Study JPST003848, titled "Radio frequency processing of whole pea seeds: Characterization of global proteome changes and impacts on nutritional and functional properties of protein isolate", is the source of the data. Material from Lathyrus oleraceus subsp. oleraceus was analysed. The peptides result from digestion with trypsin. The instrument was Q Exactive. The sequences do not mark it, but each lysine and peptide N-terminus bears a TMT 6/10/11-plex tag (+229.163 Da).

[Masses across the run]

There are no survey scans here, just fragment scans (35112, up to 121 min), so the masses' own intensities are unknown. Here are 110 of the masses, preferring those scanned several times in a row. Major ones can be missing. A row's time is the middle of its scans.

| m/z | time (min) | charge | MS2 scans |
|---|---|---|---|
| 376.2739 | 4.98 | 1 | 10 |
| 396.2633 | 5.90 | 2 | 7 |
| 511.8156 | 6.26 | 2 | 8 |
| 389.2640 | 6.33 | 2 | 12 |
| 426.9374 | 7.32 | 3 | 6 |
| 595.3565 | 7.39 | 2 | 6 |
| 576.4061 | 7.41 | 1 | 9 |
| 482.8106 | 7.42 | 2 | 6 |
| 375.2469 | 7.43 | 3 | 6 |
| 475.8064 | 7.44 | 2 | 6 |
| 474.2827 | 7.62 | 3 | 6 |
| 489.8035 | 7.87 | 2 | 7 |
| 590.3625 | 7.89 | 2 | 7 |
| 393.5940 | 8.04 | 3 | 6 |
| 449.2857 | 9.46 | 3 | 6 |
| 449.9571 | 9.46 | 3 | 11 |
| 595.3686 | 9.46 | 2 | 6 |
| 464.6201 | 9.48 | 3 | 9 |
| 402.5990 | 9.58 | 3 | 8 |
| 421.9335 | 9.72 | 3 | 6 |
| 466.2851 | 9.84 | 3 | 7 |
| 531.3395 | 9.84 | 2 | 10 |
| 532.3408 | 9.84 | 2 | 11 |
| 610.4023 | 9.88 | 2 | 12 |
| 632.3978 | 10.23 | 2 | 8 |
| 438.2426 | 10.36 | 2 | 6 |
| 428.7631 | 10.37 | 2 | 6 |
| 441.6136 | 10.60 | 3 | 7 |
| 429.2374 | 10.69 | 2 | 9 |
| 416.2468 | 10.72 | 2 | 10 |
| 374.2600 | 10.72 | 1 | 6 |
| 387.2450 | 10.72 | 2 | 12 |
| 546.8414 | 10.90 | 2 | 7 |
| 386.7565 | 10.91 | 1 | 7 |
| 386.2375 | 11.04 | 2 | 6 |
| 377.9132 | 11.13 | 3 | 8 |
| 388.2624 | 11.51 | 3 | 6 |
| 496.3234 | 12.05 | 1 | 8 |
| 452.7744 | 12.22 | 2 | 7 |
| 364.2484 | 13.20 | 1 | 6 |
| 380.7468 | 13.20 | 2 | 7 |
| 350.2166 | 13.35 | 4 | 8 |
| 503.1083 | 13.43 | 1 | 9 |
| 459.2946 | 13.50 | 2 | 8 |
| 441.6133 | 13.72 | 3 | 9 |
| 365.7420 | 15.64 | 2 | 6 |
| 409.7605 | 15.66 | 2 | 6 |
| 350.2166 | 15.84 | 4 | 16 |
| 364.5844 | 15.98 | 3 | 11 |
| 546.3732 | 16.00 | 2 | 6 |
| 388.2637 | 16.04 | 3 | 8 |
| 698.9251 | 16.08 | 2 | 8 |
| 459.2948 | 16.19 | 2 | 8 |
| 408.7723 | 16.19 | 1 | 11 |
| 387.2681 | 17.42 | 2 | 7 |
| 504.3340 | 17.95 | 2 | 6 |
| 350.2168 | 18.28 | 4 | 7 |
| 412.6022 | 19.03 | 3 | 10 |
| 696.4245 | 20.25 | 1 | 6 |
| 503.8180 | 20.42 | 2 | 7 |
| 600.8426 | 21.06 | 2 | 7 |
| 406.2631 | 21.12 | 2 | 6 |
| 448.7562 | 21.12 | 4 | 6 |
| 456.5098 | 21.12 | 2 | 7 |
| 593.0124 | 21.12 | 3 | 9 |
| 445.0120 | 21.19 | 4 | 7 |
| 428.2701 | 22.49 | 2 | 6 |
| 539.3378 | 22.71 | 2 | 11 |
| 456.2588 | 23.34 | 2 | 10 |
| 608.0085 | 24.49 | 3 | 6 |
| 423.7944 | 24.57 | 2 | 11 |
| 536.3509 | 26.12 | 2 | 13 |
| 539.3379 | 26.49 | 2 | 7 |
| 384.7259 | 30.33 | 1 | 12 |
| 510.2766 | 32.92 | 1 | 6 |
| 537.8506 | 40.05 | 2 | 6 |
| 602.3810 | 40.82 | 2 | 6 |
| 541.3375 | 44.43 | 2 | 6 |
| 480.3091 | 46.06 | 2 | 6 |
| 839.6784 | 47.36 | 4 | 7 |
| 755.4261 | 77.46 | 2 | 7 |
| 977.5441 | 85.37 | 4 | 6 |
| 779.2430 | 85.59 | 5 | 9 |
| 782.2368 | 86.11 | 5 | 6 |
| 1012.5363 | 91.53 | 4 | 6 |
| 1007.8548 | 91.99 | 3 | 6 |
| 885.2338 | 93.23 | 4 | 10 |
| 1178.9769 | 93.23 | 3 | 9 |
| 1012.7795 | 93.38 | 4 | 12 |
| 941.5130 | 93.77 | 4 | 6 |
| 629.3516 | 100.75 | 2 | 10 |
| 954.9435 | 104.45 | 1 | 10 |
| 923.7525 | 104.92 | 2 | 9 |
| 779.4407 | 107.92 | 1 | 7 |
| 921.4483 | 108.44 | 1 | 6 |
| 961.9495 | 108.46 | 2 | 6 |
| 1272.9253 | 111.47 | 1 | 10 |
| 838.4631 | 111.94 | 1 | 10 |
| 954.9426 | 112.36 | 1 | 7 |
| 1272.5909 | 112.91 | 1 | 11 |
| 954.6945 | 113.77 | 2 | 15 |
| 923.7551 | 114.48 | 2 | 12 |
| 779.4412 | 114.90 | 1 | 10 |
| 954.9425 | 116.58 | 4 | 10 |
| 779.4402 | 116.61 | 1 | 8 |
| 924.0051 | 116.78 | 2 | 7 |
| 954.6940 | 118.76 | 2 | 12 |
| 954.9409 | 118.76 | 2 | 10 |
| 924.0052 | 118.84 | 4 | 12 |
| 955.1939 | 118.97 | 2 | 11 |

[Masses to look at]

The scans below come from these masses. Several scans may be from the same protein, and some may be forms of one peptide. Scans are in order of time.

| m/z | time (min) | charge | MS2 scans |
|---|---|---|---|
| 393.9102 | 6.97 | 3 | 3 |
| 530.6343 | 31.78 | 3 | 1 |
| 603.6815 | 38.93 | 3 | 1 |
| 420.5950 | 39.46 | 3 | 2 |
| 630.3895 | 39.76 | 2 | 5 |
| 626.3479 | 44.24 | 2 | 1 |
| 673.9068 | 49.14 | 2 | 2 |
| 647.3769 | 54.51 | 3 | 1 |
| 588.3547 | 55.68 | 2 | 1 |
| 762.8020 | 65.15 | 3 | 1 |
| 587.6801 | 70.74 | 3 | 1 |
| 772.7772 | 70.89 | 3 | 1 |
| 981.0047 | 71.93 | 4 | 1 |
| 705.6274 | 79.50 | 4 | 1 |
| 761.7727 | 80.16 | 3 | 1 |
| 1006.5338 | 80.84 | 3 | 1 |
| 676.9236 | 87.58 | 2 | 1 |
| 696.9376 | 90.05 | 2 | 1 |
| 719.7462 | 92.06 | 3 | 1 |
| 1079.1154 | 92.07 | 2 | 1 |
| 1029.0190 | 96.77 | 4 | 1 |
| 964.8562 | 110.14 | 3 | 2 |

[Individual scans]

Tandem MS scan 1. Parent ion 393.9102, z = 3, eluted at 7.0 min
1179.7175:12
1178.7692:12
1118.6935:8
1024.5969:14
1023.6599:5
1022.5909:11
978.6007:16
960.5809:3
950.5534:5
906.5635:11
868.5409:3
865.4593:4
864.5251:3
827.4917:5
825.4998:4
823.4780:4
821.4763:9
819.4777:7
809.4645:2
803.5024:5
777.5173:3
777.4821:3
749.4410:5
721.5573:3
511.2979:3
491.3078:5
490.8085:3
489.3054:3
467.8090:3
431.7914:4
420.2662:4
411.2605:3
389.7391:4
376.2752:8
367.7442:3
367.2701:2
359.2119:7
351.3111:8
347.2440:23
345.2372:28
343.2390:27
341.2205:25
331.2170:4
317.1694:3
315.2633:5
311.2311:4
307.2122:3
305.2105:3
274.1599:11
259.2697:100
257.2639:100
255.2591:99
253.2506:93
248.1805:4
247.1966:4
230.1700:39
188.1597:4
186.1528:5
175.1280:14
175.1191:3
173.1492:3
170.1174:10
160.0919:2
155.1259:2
Marked peaks: -
Candidate: no reliable match

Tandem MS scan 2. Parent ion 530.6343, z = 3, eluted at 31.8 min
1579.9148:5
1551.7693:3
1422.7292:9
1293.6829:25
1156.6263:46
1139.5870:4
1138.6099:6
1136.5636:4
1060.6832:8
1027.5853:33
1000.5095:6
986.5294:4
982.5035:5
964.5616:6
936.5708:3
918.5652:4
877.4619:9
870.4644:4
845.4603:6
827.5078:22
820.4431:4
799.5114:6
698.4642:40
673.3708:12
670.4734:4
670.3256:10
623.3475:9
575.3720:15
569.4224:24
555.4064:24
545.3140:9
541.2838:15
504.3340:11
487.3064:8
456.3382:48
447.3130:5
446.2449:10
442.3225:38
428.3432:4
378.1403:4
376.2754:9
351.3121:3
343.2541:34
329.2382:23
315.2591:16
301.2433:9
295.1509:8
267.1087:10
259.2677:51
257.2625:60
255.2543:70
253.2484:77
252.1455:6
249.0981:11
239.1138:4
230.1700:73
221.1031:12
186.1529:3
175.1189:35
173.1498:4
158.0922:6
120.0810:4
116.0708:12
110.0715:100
Marked peaks:
ion	m/z
y1 +K	376.2754
y2 +A	447.3130
y3 +G	504.3340
y4 +A	575.3720
b2 +SE	446.2449
b3 +V	545.3140
b4 +Q	673.3708
b5 +F	820.4431
b6 +G	877.4619
y3-NH3	487.3064
H immonium	110.0715
F immonium	120.0810
tag ion	230.1700
Candidate: SEVQFGHAGAK as its M+1 isotope
Confidence: 98%
Protein: ATP citrate synthase (KIW84_014433, A0A9D5BMQ5)

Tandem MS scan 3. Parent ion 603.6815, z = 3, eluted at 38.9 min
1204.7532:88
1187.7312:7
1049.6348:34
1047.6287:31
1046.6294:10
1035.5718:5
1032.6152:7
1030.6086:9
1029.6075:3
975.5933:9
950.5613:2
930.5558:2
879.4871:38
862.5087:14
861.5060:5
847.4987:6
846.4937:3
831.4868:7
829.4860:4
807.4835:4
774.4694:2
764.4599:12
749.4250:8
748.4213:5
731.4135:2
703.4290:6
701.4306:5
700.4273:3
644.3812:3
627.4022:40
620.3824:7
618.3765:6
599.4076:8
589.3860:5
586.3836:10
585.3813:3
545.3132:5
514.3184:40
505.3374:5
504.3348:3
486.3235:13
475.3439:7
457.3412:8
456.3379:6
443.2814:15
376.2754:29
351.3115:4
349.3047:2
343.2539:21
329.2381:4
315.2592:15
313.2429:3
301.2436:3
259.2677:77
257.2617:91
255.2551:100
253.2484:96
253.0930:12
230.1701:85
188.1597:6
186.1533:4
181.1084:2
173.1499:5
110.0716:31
Marked peaks:
ion	m/z
y1 +K	376.2754
y2 +V	475.3439
y3 +N	589.3860
y4 +N	703.4290
y5 +A	774.4694
y6 +G	831.4868
y7 +V	930.5558
b1 +V	329.2381
b2 +N	443.2814
b3 +A	514.3184
b4 +I	627.4022
b5 +H	764.4599
b6 +D	879.4871
b8 +VG	1035.5718
a1	301.2436
a3	486.3235
a4	599.4076
H immonium	110.0716
tag ion	230.1701
Candidate: VNAIHDVGANNVK
Confidence: 90%
Protein: Alginate lyase 2 domain-containing protein (KIW84_052050, A0A9D4WR29)

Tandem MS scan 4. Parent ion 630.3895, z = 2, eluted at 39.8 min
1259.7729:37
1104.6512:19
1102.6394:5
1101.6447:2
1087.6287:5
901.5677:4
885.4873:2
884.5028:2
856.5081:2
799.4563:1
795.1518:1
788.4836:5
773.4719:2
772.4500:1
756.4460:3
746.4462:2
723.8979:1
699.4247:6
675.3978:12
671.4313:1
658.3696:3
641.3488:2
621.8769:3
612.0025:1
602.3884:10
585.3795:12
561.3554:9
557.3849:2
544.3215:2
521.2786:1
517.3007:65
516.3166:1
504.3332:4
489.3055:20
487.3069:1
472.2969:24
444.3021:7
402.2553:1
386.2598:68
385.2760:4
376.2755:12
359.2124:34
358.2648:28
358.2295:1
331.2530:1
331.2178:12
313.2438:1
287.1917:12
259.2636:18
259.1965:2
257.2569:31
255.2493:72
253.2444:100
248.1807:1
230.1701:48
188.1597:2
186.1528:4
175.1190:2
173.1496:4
Marked peaks:
ion	m/z
y1 +K	376.2755
y2 +Q	504.3332
y3 +G	561.3554
y4 +N	675.3978
y5 +L	788.4836
y6 +L	901.5677
b1 +E	359.2124
b2 +L	472.2969
b3 +L	585.3795
b4 +N	699.4247
b5 +G	756.4460
b6 +Q	884.5028
y1-H2O	358.2648
y2-NH3	487.3069
y4-NH3	658.3696
a1	331.2178
a2	444.3021
a3	557.3849
a4	671.4313
a6	856.5081
p-NH3++	621.8769
p	1259.7729
tag ion	230.1701
Candidate: ELLNGQK
Confidence: 99%
Protein: 60S ribosomal protein L13a-4 (KIW84_021002, A0A9D4Y6M9)

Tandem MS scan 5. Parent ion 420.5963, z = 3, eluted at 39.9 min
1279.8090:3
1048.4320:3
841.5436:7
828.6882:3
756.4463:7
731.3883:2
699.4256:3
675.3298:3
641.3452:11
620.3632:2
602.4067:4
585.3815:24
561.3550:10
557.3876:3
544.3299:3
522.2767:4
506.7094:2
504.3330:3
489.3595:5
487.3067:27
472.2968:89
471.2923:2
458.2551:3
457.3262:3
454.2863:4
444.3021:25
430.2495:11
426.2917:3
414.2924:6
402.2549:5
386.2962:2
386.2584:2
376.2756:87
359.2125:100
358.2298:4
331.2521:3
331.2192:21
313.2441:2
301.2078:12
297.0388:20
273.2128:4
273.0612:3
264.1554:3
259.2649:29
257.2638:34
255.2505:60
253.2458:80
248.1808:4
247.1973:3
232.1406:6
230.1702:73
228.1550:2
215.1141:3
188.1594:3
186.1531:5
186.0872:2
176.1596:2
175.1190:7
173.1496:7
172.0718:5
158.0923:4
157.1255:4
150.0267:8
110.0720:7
Same neutral mass as scan 4, at another charge and at about the same time. Recurring here: that scan's b1, b2, b3, b4, b5, y1, y2 and y3.
Marked peaks:
ion	m/z
y1 +K	376.2756
y2 +Q	504.3330
y3 +G	561.3550
b1 +E	359.2125
b2 +L	472.2968
b3 +L	585.3815
b4 +N	699.4256
b5 +G	756.4463
y2-NH3	487.3067
y3-NH3	544.3299
b2-H2O	454.2863
a1	331.2192
a2	444.3021
a3	557.3876
internal GQ-CO	158.0923
internal NG	172.0718
internal GQ	186.0872
tag ion	230.1702
Candidate: ELLNGQK
Confidence: 99%
Protein: 60S ribosomal protein L13a-4 (KIW84_021002, A0A9D4Y6M9)

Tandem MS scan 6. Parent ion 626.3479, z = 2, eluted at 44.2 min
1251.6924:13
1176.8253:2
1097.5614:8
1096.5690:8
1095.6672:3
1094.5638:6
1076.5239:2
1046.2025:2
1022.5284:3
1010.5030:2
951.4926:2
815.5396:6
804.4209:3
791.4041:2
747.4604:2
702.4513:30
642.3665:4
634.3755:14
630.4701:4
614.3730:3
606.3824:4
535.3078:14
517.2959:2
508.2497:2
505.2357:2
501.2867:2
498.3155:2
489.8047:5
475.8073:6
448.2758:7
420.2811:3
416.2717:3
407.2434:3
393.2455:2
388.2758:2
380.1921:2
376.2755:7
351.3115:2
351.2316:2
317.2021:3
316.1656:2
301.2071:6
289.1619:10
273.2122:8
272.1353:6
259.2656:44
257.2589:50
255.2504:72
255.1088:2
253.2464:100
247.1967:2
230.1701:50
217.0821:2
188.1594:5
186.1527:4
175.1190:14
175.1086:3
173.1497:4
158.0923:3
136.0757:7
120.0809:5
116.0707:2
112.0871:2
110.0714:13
Marked peaks:
ion	m/z
y1 +R	175.1190
y2 +N	289.1619
y4 +SE	505.2357
y7 +SVI	804.4209
y8 +F	951.4926
b1 +A	301.2071
b2 +F	448.2758
b3 +S	535.3078
b4 +V	634.3755
b5 +I	747.4604
y1-NH3	158.0923
y2-NH3	272.1353
b3-H2O	517.2959
a1	273.2122
a2	420.2811
a4	606.3824
p	1251.6924
R-NH3 immonium	112.0871
F immonium	120.0809
tag ion	230.1701
Candidate: AFSVISENR
Confidence: 99%
Protein: Multiple inositol polyphosphate phosphatase 1 (KIW84_053807, A0A9D4WTP7)

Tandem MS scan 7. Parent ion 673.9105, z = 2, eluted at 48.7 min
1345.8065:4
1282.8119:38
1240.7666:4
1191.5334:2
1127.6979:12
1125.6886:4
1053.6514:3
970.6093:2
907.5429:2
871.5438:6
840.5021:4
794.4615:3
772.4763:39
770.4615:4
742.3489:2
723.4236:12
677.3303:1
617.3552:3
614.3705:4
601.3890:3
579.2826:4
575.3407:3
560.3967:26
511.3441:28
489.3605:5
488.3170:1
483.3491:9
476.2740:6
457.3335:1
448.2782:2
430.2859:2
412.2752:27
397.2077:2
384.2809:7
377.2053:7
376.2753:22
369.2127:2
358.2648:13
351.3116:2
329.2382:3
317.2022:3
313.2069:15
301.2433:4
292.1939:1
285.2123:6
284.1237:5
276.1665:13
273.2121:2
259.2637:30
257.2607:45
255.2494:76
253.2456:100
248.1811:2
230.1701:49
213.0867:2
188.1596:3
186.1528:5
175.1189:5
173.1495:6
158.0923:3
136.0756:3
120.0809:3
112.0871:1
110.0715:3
Marked peaks:
ion	m/z
y1 +K	376.2753
y2 +L	489.3605
y3 +A	560.3967
y5 +PD	772.4763
y6 +V	871.5438
y7 +V	970.6093
b1 +M(+15.99)	377.2053
b2 +V	476.2740
b3 +V	575.3407
y1-H2O	358.2648
b2-CH4SO	412.2752
b3-CH4SO	511.3441
b5-CH4SO	723.4236
b6-CH4SO	794.4615
b7-CH4SO	907.5429
a2	448.2782
tag ion	230.1701
Candidate: M(+15.99)VVPDALK
Confidence: 99%
Protein: 60S ribosomal protein L13a-4 (KIW84_021002, A0A9D4Y6M9)

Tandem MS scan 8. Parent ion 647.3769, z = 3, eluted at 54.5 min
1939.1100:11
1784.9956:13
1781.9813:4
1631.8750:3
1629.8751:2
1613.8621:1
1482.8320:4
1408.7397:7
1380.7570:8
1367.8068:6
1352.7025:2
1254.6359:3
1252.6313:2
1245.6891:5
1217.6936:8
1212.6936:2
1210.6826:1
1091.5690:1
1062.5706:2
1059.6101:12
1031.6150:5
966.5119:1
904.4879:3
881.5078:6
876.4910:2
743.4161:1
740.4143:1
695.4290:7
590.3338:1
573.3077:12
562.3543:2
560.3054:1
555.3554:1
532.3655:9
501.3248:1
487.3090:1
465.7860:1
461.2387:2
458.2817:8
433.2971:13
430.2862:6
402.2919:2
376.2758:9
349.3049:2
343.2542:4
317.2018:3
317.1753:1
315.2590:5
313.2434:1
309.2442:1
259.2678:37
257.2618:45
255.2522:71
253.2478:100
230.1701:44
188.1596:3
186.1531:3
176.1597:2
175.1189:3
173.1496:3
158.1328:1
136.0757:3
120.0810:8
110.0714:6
Marked peaks:
ion	m/z
y1 +K	376.2758
y2 +G	433.2971
y3 +V	532.3655
y4 +Y	695.4290
y5 +W	881.5078
y7 +KE	1367.8068
y8 +D	1482.8320
b1 +I	343.2542
b2 +D	458.2817
b3 +D	573.3077
b4++ +K	465.7860
b5 +E	1059.6101
b6 +W	1245.6891
b7 +Y	1408.7397
a1	315.2590
a2	430.2862
a5	1031.6150
a6	1217.6936
a7	1380.7570
Y immonium	136.0757
tag ion	230.1701
Candidate: IDDKEWYVGK
Confidence: 99%
Protein: Polyadenylate-binding protein (KIW84_073253, A0A9D4VN47)

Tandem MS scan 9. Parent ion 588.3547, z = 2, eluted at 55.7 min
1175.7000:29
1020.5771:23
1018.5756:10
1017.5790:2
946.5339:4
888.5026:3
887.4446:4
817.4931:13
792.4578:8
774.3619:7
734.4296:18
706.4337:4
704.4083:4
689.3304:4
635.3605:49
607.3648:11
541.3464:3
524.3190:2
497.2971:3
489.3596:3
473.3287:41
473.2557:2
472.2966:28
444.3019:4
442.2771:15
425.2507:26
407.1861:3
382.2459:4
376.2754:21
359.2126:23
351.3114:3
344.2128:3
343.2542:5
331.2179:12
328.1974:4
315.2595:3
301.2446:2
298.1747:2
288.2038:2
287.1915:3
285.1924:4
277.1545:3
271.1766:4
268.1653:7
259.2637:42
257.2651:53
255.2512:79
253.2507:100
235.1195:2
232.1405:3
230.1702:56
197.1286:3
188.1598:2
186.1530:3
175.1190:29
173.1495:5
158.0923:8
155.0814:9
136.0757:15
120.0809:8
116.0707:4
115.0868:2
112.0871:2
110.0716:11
Marked peaks:
ion	m/z
y1 +R	175.1190
y2 +L	288.2038
y4 +PG	442.2771
y5 +V	541.3464
y5++	271.1766
y6 +Y	704.4083
y7 +L	817.4931
b1 +E	359.2126
b2 +L	472.2966
b3 +Y	635.3605
b4 +V	734.4296
b6 +PG	888.5026
y1-NH3	158.0923
y3-NH3	328.1974
y4-NH3	425.2507
y5-NH3	524.3190
a1	331.2179
a2	444.3019
a3	607.3648
a4	706.4337
p	1175.7000
internal PGL	268.1653
R-NH3 immonium	112.0871
Y immonium	136.0757
tag ion	230.1702
Candidate: ELYVPGLR
Confidence: 90%
Protein: Adenylyl cyclase-associated protein (KIW84_074285, A0A9D5A099)

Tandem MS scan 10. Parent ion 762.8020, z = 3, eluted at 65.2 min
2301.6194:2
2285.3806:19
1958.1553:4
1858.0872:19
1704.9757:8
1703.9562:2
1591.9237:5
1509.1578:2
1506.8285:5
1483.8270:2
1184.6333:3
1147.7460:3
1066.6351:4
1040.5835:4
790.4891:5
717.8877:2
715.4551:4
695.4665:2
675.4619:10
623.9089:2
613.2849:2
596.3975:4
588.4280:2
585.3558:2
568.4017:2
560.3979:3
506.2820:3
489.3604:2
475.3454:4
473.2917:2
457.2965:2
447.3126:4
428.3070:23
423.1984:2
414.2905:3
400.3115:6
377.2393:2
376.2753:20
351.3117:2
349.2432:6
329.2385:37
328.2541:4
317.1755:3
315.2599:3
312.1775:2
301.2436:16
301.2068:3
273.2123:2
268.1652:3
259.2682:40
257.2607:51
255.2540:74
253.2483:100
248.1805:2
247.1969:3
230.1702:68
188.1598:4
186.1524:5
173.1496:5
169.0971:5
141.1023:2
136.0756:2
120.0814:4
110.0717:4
Marked peaks:
ion	m/z
y1 +K	376.2753
y2 +V	475.3454
y3 +L	588.4280
y4 +S	675.4619
y5 +D	790.4891
y6 +K	1147.7460
y7++ +V	623.9089
y10 +SEE	1591.9237
y14	1958.1553
b1 +V	329.2385
b2 +V	428.3070
b4 +PA	596.3975
b5 +V	695.4665
b8 +SEE	1040.5835
a1	301.2436
a2	400.3115
a4	568.4017
internal VPA	268.1652
internal PAVSEE	613.2849
tag ion	230.1702
Candidate: VVPAVSEEVKDSLVK
Confidence: 99%
Protein: Multiple inositol polyphosphate phosphatase 1 (KIW84_053807, A0A9D4WTP7)

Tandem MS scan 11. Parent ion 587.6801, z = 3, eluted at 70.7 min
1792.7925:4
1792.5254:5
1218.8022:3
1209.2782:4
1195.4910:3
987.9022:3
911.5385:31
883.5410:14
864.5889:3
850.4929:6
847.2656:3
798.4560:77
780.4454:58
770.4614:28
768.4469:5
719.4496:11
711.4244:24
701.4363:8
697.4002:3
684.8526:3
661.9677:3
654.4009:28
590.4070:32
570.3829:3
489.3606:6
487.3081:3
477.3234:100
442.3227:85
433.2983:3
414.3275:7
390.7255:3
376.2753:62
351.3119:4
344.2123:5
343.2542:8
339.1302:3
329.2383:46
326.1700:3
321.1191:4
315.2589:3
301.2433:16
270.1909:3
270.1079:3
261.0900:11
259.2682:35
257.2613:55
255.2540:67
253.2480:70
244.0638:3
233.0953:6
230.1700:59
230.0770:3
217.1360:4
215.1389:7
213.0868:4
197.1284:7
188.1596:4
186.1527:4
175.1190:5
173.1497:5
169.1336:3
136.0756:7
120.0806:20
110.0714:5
Marked peaks:
ion	m/z
y1 +K	376.2753
y2 +T	477.3234
y3 +I	590.4070
y4 +E	719.4496
y5 +M	850.4929
b1 +V	329.2383
b2 +L	442.3227
b4 +PD	654.4009
b5 +G	711.4244
b6 +S	798.4560
b7 +L	911.5385
y4-H2O	701.4363
b6-H2O	780.4454
a1	301.2433
a2	414.3275
a6	770.4614
a7	883.5410
internal IT-H2O	197.1284
internal PD	213.0868
internal IT	215.1389
internal ME-CO	233.0953
internal ME	261.0900
internal PDG	270.1079
internal LPD	326.1700
tag ion	230.1700
Candidate: VLPDGSLMEITK
Confidence: 99%
Protein: Enoyl-[acyl-carrier-protein] reductase [NADH], chloroplastic (KIW84_074015, A0A9D4VSL7)

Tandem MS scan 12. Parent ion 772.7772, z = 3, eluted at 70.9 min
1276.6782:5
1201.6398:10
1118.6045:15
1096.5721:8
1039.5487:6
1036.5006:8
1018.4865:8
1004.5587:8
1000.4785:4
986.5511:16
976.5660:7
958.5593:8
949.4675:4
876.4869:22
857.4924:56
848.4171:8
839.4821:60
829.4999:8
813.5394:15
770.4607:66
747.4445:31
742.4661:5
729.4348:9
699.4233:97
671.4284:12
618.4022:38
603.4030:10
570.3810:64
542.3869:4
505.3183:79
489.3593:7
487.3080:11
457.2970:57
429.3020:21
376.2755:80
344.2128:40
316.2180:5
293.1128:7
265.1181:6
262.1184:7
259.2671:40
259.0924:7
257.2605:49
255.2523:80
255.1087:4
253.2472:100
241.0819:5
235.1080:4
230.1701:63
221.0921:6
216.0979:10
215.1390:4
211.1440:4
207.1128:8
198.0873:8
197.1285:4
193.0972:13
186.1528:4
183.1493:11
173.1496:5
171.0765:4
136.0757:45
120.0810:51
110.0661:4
Marked peaks:
ion	m/z
y1 +K	376.2755
y2 +L	489.3593
y3 +N	603.4030
y5 +PI	813.5394
b6	848.4171
b7 +T	949.4675
b8 +S	1036.5006
b8-H2O	1018.4865
tag ion	230.1701
Candidate: VSESSETSPISGLPINLK
Confidence: 75%
Not ruled out: NEELNPAKDVEELK as its M+1 isotope, 5%; something unlisted, 20%
More than one sequence is compatible with the scan.
Protein: Enoyl-[acyl-carrier-protein] reductase [NADH], chloroplastic (KIW84_074015, A0A9D4VSL7), if the peptide is right

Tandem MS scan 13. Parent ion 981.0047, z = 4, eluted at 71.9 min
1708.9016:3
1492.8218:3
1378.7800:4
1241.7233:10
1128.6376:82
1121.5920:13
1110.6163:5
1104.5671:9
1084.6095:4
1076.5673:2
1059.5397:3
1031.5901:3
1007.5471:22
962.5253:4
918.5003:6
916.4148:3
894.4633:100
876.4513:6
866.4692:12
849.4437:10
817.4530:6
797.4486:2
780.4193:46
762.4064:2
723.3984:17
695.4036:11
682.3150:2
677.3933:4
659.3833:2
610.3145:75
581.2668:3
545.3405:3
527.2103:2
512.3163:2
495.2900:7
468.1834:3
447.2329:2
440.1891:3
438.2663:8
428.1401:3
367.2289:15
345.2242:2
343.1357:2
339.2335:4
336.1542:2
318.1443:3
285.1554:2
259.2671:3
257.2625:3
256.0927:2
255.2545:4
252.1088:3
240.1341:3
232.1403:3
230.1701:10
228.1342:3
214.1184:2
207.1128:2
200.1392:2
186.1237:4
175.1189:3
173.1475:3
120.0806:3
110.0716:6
Marked peaks:
ion	m/z
y1 +R	175.1189
y2 +G	232.1403
y3 +I	345.2242
y5 +SI	545.3405
y6 +N	659.3833
y8 +GT	817.4530
y9 +T	918.5003
y10 +L	1031.5901
y11 +P	1128.6376
y12 +I	1241.7233
y13 +H	1378.7800
y14 +N	1492.8218
y16 +TD	1708.9016
y32+++	1104.5671
b1 +H	367.2289
b2 +A	438.2663
b3 +G	495.2900
b4 +D	610.3145
b5 +L	723.3984
b6 +G	780.4193
b7 +N	894.4633
b8 +I	1007.5471
b9 +N	1121.5920
y11-H2O	1110.6163
b6-H2O	762.4064
b7-H2O	876.4513
a1	339.2335
a5	695.4036
a7	866.4692
internal NV-CO	186.1237
internal NI-CO	200.1392
internal NV	214.1184
internal NI	228.1342
internal NH	252.1088
internal LGN	285.1554
internal SFT-H2O	318.1443
internal SFT	336.1542
internal TDNH	468.1834
H immonium	110.0716
F immonium	120.0806
tag ion	230.1701
Candidate: HAGDLGNINVGDDGTVSFTITDNHIPLTGTNSIIGR
Confidence: 99%
Protein: Superoxide dismutase [Cu-Zn] (SODCC, Q02610)

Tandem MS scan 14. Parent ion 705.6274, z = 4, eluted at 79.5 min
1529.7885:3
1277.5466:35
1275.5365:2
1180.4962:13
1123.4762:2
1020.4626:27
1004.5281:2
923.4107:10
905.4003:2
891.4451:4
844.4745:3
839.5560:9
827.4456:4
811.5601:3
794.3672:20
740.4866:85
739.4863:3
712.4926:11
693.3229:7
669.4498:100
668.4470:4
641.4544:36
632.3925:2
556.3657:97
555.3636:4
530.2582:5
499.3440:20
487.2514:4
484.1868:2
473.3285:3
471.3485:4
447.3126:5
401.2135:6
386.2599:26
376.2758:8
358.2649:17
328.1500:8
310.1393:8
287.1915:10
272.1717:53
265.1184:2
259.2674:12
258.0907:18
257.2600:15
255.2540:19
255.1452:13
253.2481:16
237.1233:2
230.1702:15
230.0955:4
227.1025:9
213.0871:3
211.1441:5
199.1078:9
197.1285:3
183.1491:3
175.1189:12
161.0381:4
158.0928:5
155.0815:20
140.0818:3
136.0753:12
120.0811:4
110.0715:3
Marked peaks:
ion	m/z
y1 +K	376.2758
y2 +A	447.3126
y4 +NA	632.3925
y6 +PD	844.4745
b6	891.4451
b7 +L	1004.5281
y1-H2O	358.2649
y6-NH3	827.4456
Y immonium	136.0753
tag ion	230.1702
Candidate: TM(+15.99)LGENLYPLVEQLEPDNAAK
Confidence: 90%
Protein: Polyadenylate-binding protein (KIW84_073253, A0A9D4VN47)

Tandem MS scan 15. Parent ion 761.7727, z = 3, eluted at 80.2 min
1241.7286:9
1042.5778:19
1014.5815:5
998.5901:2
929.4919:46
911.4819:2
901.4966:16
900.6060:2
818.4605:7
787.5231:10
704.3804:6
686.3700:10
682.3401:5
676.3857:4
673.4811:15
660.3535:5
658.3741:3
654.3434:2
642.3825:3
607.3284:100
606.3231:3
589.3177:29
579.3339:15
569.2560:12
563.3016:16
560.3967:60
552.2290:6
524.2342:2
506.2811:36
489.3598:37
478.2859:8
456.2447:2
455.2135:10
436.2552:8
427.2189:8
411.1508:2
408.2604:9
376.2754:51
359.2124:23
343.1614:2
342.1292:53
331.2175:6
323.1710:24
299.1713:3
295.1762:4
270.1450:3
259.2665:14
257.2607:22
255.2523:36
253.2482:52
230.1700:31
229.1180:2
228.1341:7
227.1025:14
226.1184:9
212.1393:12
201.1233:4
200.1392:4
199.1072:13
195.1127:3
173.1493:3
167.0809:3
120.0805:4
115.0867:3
Marked peaks:
ion	m/z
y1 +K	376.2754
y2 +I	489.3598
y3 +A	560.3967
y4 +I	673.4811
y5 +N	787.5231
y6 +L	900.6060
y9 +PED	1241.7286
b1 +E	359.2124
b2 +F	506.2811
b3 +T	607.3284
b4 +P	704.3804
b6 +PQ	929.4919
b7 +I	1042.5778
b3-H2O	589.3177
b4-H2O	686.3700
b6-H2O	911.4819
a1	331.2175
a2	478.2859
a3	579.3339
a4	676.3857
a6	901.4966
a7	1014.5815
internal PP	195.1127
internal TP	199.1072
internal LN-CO	200.1392
internal DL-CO	201.1233
internal PQ	226.1184
internal PE	227.1025
internal LN	228.1341
internal DL	229.1180
internal NIA	299.1713
internal PPQ	323.1710
internal PED	342.1292
internal DLN	343.1614
internal PPQI	436.2552
internal IPED	455.2135
internal DLNI	456.2447
internal PEDLN	569.2560
internal PEDLNI	682.3401
F immonium	120.0805
tag ion	230.1700
Candidate: EFTPPQIPEDLNIAIK
Confidence: 99%
Protein: ATP citrate synthase (KIW84_014433, A0A9D5BMQ5)

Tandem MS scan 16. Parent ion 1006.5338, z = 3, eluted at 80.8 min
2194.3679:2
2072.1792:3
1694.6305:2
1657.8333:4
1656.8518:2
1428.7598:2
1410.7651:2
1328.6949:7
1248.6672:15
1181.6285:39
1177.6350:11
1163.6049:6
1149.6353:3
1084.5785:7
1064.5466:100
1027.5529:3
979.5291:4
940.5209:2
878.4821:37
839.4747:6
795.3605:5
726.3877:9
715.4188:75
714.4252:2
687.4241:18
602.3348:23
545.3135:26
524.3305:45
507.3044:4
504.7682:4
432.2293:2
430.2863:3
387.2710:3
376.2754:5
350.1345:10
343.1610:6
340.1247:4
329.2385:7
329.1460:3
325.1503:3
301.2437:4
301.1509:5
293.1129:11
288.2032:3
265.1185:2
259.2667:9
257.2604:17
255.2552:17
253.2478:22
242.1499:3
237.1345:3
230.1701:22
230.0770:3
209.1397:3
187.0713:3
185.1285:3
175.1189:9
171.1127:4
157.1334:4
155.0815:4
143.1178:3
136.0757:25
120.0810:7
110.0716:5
Marked peaks:
ion	m/z
y1 +R	175.1189
y2 +L	288.2032
y3 +V	387.2710
y4 +H	524.3305
y6 +SD	726.3877
y7 +L	839.4747
y8 +T	940.5209
y9 +S	1027.5529
y10 +G	1084.5785
y11 +P	1181.6285
y12 +F	1328.6949
b1 +V	329.2385
b2 +T	430.2863
b3 +D	545.3135
b4 +G	602.3348
b5 +I	715.4188
b6 +Y	878.4821
b8 +EG	1064.5466
b9 +I	1177.6350
b10 +A	1248.6672
y4-NH3	507.3044
a1	301.2437
a5	687.4241
a9	1149.6353
internal GI-CO	143.1178
internal PG	155.0815
internal IA-CO	157.1334
internal GI	171.1127
internal IA	185.1285
internal EG	187.0713
internal HV-CO	209.1397
internal GGD	230.0770
internal HV	237.1345
internal GIA	242.1499
internal YE-CO	265.1185
internal YE	293.1129
internal GGDV	329.1460
internal SDH	340.1247
internal IGGD	343.1610
internal YEG	350.1345
H immonium	110.0716
F immonium	120.0810
Y immonium	136.0757
tag ion	230.1701
Candidate: VTDGIYEGIAIGGDVFPGSTLSDHVLR
Confidence: 99%
Protein: ATP citrate synthase (KIW84_014433, A0A9D5BMQ5)

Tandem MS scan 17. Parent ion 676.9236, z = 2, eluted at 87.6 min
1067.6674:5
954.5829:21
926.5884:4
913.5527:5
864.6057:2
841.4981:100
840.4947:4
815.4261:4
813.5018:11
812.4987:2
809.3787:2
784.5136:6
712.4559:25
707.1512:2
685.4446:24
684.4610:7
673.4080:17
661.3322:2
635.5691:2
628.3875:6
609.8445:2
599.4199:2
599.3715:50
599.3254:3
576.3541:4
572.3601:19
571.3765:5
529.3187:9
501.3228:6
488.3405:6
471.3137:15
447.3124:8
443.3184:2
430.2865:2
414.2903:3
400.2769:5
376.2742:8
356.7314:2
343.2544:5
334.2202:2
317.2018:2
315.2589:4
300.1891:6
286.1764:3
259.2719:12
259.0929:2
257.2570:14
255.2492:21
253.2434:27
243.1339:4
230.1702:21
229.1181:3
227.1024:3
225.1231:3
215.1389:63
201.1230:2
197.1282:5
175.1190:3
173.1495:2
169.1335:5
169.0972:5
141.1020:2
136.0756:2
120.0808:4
Marked peaks:
ion	m/z
y2 +PV	215.1389
y3 +A	286.1764
b1 +L	343.2544
b2 +G	400.2769
b3 +A	471.3137
b4 +Q	599.3715
b5 +L	712.4559
b6 +E	841.4981
b7 +I	954.5829
b8 +L	1067.6674
y2-H2O	197.1282
a1	315.2589
a3	443.3184
a4	571.3765
a5	684.4610
a6	813.5018
a7	926.5884
internal AP-CO	141.1020
internal AP	169.0972
internal LE-H2O	225.1231
internal LE	243.1339
tag ion	230.1702
Candidate: LGAQLEILAPV
Confidence: 99%
Protein: 60S ribosomal protein L13a-4 (KIW84_021002, A0A9D4Y6M9)

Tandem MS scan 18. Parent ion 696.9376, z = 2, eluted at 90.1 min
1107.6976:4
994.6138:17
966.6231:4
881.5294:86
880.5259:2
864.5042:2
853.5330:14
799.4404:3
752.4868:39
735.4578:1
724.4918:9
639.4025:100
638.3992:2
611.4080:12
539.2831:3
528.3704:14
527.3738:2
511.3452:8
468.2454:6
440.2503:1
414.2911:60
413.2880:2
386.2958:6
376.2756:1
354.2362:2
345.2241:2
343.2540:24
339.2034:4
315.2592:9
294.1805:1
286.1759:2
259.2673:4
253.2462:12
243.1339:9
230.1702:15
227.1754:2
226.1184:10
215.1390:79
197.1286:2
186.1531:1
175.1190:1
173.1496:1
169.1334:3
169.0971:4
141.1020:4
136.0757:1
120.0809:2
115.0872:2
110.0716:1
Marked peaks:
ion	m/z
y2 +PV	215.1390
y3 +A	286.1759
b1 +L	343.2540
b2 +A	414.2911
b3 +P	511.3452
b4 +Q	639.4025
b5 +L	752.4868
b6 +E	881.5294
b7 +I	994.6138
b8 +L	1107.6976
y2-H2O	197.1286
b5-NH3	735.4578
b6-NH3	864.5042
a1	315.2592
a2	386.2958
a4	611.4080
a5	724.4918
a6	853.5330
a7	966.6231
internal AP-CO	141.1020
internal AP	169.0971
internal PQ	226.1184
internal IL	227.1754
internal LE	243.1339
internal PQL	339.2034
internal PQLE	468.2454
tag ion	230.1702
Candidate: LAPQLEILAPV
Confidence: 99%
Protein: a variant or close relative of 60S ribosomal protein L13a-4 (KIW84_021002, A0A9D4Y6M9)

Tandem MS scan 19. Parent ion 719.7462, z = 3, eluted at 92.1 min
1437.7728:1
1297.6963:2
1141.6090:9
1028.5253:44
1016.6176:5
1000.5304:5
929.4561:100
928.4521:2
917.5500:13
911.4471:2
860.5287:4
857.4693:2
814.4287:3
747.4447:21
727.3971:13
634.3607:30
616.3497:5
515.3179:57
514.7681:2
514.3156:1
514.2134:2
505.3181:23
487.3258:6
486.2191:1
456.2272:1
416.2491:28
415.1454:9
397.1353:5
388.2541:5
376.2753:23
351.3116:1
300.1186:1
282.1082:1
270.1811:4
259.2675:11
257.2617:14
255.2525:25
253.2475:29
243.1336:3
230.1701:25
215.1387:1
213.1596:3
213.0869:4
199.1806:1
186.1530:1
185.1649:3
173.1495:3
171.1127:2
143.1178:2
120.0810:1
Marked peaks:
ion	m/z
y1 +K	376.2753
y2 +E	505.3181
y3 +E	634.3607
y4 +L	747.4447
y5 +L	860.5287
y6 +G	917.5500
y7 +V	1016.6176
b1 +W	416.2491
b2 +V	515.3179
b4 +PD	727.3971
b5 +S	814.4287
b6 +D	929.4561
b7 +V	1028.5253
b8 +I	1141.6090
b10 +VG	1297.6963
y3-H2O	616.3497
b6-H2O	911.4471
a1	388.2541
a2	487.3258
a7	1000.5304
internal GL-CO	143.1178
internal GL	171.1127
internal VI-CO	185.1649
internal PD	213.0869
internal VI	213.1596
internal LE-CO	215.1387
internal LE	243.1336
internal IVG	270.1811
internal PDS-H2O	282.1082
internal PDS	300.1186
internal PDSD	415.1454
internal PDSDV	514.2134
tag ion	230.1701
Candidate: WVPDSDVIVGLLEEK
Confidence: 75%
Not ruled out: WVPDSDVIVGILEEK, 25%
The I/L forms fit the peaks equally well.
Protein: Glutathione S-transferase dhar2 (KIW84_066386, A0A9D5ADR7)

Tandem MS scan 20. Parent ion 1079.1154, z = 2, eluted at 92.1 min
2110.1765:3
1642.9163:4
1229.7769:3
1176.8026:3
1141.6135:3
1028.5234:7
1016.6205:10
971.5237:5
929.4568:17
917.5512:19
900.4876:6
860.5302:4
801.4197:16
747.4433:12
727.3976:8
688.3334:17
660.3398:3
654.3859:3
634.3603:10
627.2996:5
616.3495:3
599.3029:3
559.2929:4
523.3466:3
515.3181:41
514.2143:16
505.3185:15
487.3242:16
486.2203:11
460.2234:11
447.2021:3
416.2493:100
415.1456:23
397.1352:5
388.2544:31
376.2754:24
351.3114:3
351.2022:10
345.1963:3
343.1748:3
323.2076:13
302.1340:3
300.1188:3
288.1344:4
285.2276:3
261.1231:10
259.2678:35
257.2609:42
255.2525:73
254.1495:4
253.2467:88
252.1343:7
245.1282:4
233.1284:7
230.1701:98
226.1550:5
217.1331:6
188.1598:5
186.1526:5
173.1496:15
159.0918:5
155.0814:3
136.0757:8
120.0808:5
Marked peaks:
ion	m/z
y1 +K	376.2754
y2 +E	505.3185
y3 +E	634.3603
y4 +L	747.4433
y5 +L	860.5302
y6 +G	917.5512
y7 +V	1016.6205
y13	1642.9163
b1 +W	416.2493
b2 +V	515.3181
b4 +PD	727.3976
b6 +SD	929.4568
b7 +V	1028.5234
b8 +I	1141.6135
y3-H2O	616.3495
a1	388.2544
a2	487.3242
internal PDS	300.1188
internal SDV	302.1340
internal PDSD	415.1456
internal PDSDV	514.2143
internal PDSDVI	627.2996
W immonium	159.0918
tag ion	230.1701
Candidate: WVPDSDVIVGLLEEK
Confidence: 75%
Not ruled out: WVPDSDVIVGILEEK, 25%
The I/L forms fit the peaks equally well.
Protein: Glutathione S-transferase dhar2 (KIW84_066386, A0A9D5ADR7)

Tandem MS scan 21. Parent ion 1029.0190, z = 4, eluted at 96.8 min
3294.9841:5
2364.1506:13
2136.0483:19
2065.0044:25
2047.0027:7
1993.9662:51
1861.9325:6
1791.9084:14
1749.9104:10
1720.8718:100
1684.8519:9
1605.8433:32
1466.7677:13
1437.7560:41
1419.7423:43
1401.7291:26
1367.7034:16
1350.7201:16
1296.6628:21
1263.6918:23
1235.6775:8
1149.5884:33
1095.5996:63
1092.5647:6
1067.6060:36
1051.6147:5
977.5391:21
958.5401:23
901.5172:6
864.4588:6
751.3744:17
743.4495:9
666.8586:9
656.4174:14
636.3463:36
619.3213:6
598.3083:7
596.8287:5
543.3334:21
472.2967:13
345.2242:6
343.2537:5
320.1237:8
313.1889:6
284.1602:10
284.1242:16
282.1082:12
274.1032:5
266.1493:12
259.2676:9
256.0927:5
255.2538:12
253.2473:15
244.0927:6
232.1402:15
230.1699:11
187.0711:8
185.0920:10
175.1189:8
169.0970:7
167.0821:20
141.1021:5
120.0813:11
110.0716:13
Marked peaks:
ion	m/z
y1 +R	175.1189
y2 +G	232.1402
y3 +L	345.2242
y5 +QY	636.3463
y6 +D	751.3744
y7 +I	864.4588
y8 +L	977.5391
y9 +D	1092.5647
y10 +G	1149.5884
y11 +F	1296.6628
y12 +A	1367.7034
y13 +V	1466.7677
y16 +PSV	1749.9104
b1 +L	343.2537
b2 +E	472.2967
b3 +A	543.3334
b4 +I	656.4174
b5 +S	743.4495
b7 +TG	901.5172
b8 +G	958.5401
b9 +H	1095.5996
b10++ +P	596.8287
b11 +A	1263.6918
b12 +S	1350.7201
b13 +S	1437.7560
b15 +PA	1605.8433
b16 +D	1720.8718
b17 +A	1791.9084
b19 +SD	1993.9662
b20 +A	2065.0044
b21 +A	2136.0483
b23 +LD	2364.1506
y5-NH3	619.3213
b12-H2O++	666.8586
b13-H2O	1419.7423
b20-H2O	2047.0027
a9	1067.6060
internal PA-CO	141.1021
internal SP-H2O	167.0821
internal PA	169.0970
internal SP	185.0920
internal AD	187.0711
internal DQ	244.0927
internal DAS-H2O	256.0927
internal PSV-H2O	266.1493
internal DAS	274.1032
internal PAD	284.1242
internal PSV	284.1602
internal FGD	320.1237
H immonium	110.0716
F immonium	120.0813
tag ion	230.1699
Candidate: LEAISTGGHPASSPADASDAALDPSVVAFGDLIDQYLGR
Confidence: 99%
Protein: Adenylyl cyclase-associated protein (KIW84_074285, A0A9D5A099)

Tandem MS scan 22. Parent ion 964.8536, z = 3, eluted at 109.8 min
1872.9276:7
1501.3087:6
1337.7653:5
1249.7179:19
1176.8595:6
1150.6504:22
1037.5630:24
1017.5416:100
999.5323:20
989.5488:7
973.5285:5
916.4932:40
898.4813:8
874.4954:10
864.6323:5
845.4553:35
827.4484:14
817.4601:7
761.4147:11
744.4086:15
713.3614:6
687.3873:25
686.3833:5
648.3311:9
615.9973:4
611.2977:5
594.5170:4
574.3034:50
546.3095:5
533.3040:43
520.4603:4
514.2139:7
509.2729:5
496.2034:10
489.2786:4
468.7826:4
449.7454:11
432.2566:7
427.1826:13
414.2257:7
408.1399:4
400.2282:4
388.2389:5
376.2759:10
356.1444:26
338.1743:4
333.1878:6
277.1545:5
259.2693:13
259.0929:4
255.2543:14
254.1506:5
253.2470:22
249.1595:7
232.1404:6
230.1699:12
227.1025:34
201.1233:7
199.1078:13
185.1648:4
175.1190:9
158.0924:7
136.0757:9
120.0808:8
Marked peaks:
ion	m/z
y1 +R	175.1190
y2 +G	232.1404
y3 +T	333.1878
y4 +V	432.2566
y5 +T	533.3040
y6 +D	648.3311
y7 +I	761.4147
y8 +I	874.4954
y9 +Y	1037.5630
y10 +I	1150.6504
y11 +V	1249.7179
b2 +AS	388.2389
b4 +GE	574.3034
b5 +I	687.3873
b6 +G	744.4086
b7 +T	845.4553
b8 +A	916.4932
b9 +T	1017.5416
y1-NH3	158.0924
b7-H2O	827.4484
b8-H2O	898.4813
b9-H2O	999.5323
a4	546.3095
a7	817.4601
a9	989.5488
internal TP	199.1078
internal SL	201.1233
internal PE	227.1025
internal IY-CO	249.1595
internal EE	259.0929
internal IY	277.1545
internal PEE	356.1444
internal PEEA	427.1826
internal PEEAS	514.2139
Y immonium	136.0757
tag ion	230.1699
Candidate: ASGEIGTATPEEASLVIYIIDTVTGR
Confidence: 99%
Protein: ER membrane protein complex subunit 1 (KIW84_050750, A0A9D4WM46)

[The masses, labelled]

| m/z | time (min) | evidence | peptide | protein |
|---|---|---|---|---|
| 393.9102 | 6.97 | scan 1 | unassigned | - |
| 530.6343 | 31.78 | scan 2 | SEVQFGHAGAK as its M+1 isotope | ATP citrate synthase (A0A9D5BMQ5) |
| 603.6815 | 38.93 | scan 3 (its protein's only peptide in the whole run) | VNAIHDVGANNVK | Alginate lyase 2 domain-containing protein (A0A9D4WR29) (rests on one peptide) |
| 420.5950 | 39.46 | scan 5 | ELLNGQK | 60S ribosomal protein L13a-4 (A0A9D4Y6M9) |
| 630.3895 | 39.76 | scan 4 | ELLNGQK | 60S ribosomal protein L13a-4 (A0A9D4Y6M9) |
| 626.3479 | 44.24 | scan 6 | AFSVISENR | Multiple inositol polyphosphate phosphatase 1 (A0A9D4WTP7) |
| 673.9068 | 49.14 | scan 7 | M(+15.99)VVPDALK | 60S ribosomal protein L13a-4 (A0A9D4Y6M9) |
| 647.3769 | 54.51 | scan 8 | IDDKEWYVGK | Polyadenylate-binding protein (A0A9D4VN47) |
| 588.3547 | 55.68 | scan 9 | ELYVPGLR | Adenylyl cyclase-associated protein (A0A9D5A099) |
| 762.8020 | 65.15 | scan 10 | VVPAVSEEVKDSLVK | Multiple inositol polyphosphate phosphatase 1 (A0A9D4WTP7) |
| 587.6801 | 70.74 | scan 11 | VLPDGSLMEITK | Enoyl-[acyl-carrier-protein] reductase [NADH], chloroplastic (A0A9D4VSL7) |
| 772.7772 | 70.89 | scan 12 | VSESSETSPISGLPINLK (uncertain) | Enoyl-[acyl-carrier-protein] reductase [NADH], chloroplastic (A0A9D4VSL7), if the peptide is right |
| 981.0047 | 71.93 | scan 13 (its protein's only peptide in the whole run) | HAGDLGNINVGDDGTVSFTITDNHIPLTGTNSIIGR | SODCC (rests on one peptide) |
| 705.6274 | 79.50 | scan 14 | TM(+15.99)LGENLYPLVEQLEPDNAAK | Polyadenylate-binding protein (A0A9D4VN47) |
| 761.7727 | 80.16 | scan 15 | EFTPPQIPEDLNIAIK | ATP citrate synthase (A0A9D5BMQ5) |
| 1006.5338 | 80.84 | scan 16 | VTDGIYEGIAIGGDVFPGSTLSDHVLR | ATP citrate synthase (A0A9D5BMQ5) |
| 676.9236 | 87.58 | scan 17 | LGAQLEILAPV | 60S ribosomal protein L13a-4 (A0A9D4Y6M9) |
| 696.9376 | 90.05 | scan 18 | LAPQLEILAPV | a variant or close relative of 60S ribosomal protein L13a-4 (A0A9D4Y6M9) |
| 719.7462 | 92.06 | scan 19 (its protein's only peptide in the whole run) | WVPDSDVIVGLLEEK (I or L uncertain) | Glutathione S-transferase dhar2 (A0A9D5ADR7) (rests on one peptide) |
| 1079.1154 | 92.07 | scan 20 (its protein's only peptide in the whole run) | WVPDSDVIVGLLEEK (I or L uncertain) | Glutathione S-transferase dhar2 (A0A9D5ADR7) (rests on one peptide) |
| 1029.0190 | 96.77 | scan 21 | LEAISTGGHPASSPADASDAALDPSVVAFGDLIDQYLGR | Adenylyl cyclase-associated protein (A0A9D5A099) |
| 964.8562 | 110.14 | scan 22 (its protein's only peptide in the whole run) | ASGEIGTATPEEASLVIYIIDTVTGR | ER membrane protein complex subunit 1 (A0A9D4WM46) (rests on one peptide) |

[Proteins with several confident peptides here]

- Scans 2, 15 and 16: 3 peptides of ATP citrate synthase (KIW84_014433, A0A9D5BMQ5). These scans cover residues 190-216, 267-277 and 328-343 of its 608 residues.
- Scans 4, 5, 7, 17 and 18: 4 peptides of 60S ribosomal protein L13a-4 (KIW84_021002, A0A9D4Y6M9) or of its close relatives.
- Scans 6 and 10: 2 peptides of Multiple inositol polyphosphate phosphatase 1 (KIW84_053807, A0A9D4WTP7). These scans cover residues 177-191 and 529-537 of its 833 residues.
- Scans 8 and 14: 2 peptides of Polyadenylate-binding protein (KIW84_073253, A0A9D4VN47). These scans cover residues 282-291 and 578-598 of its 658 residues.
- Scans 9 and 21: 2 peptides of Adenylyl cyclase-associated protein (KIW84_074285, A0A9D5A099). These scans cover residues 16-54 and 190-197 of its 470 residues.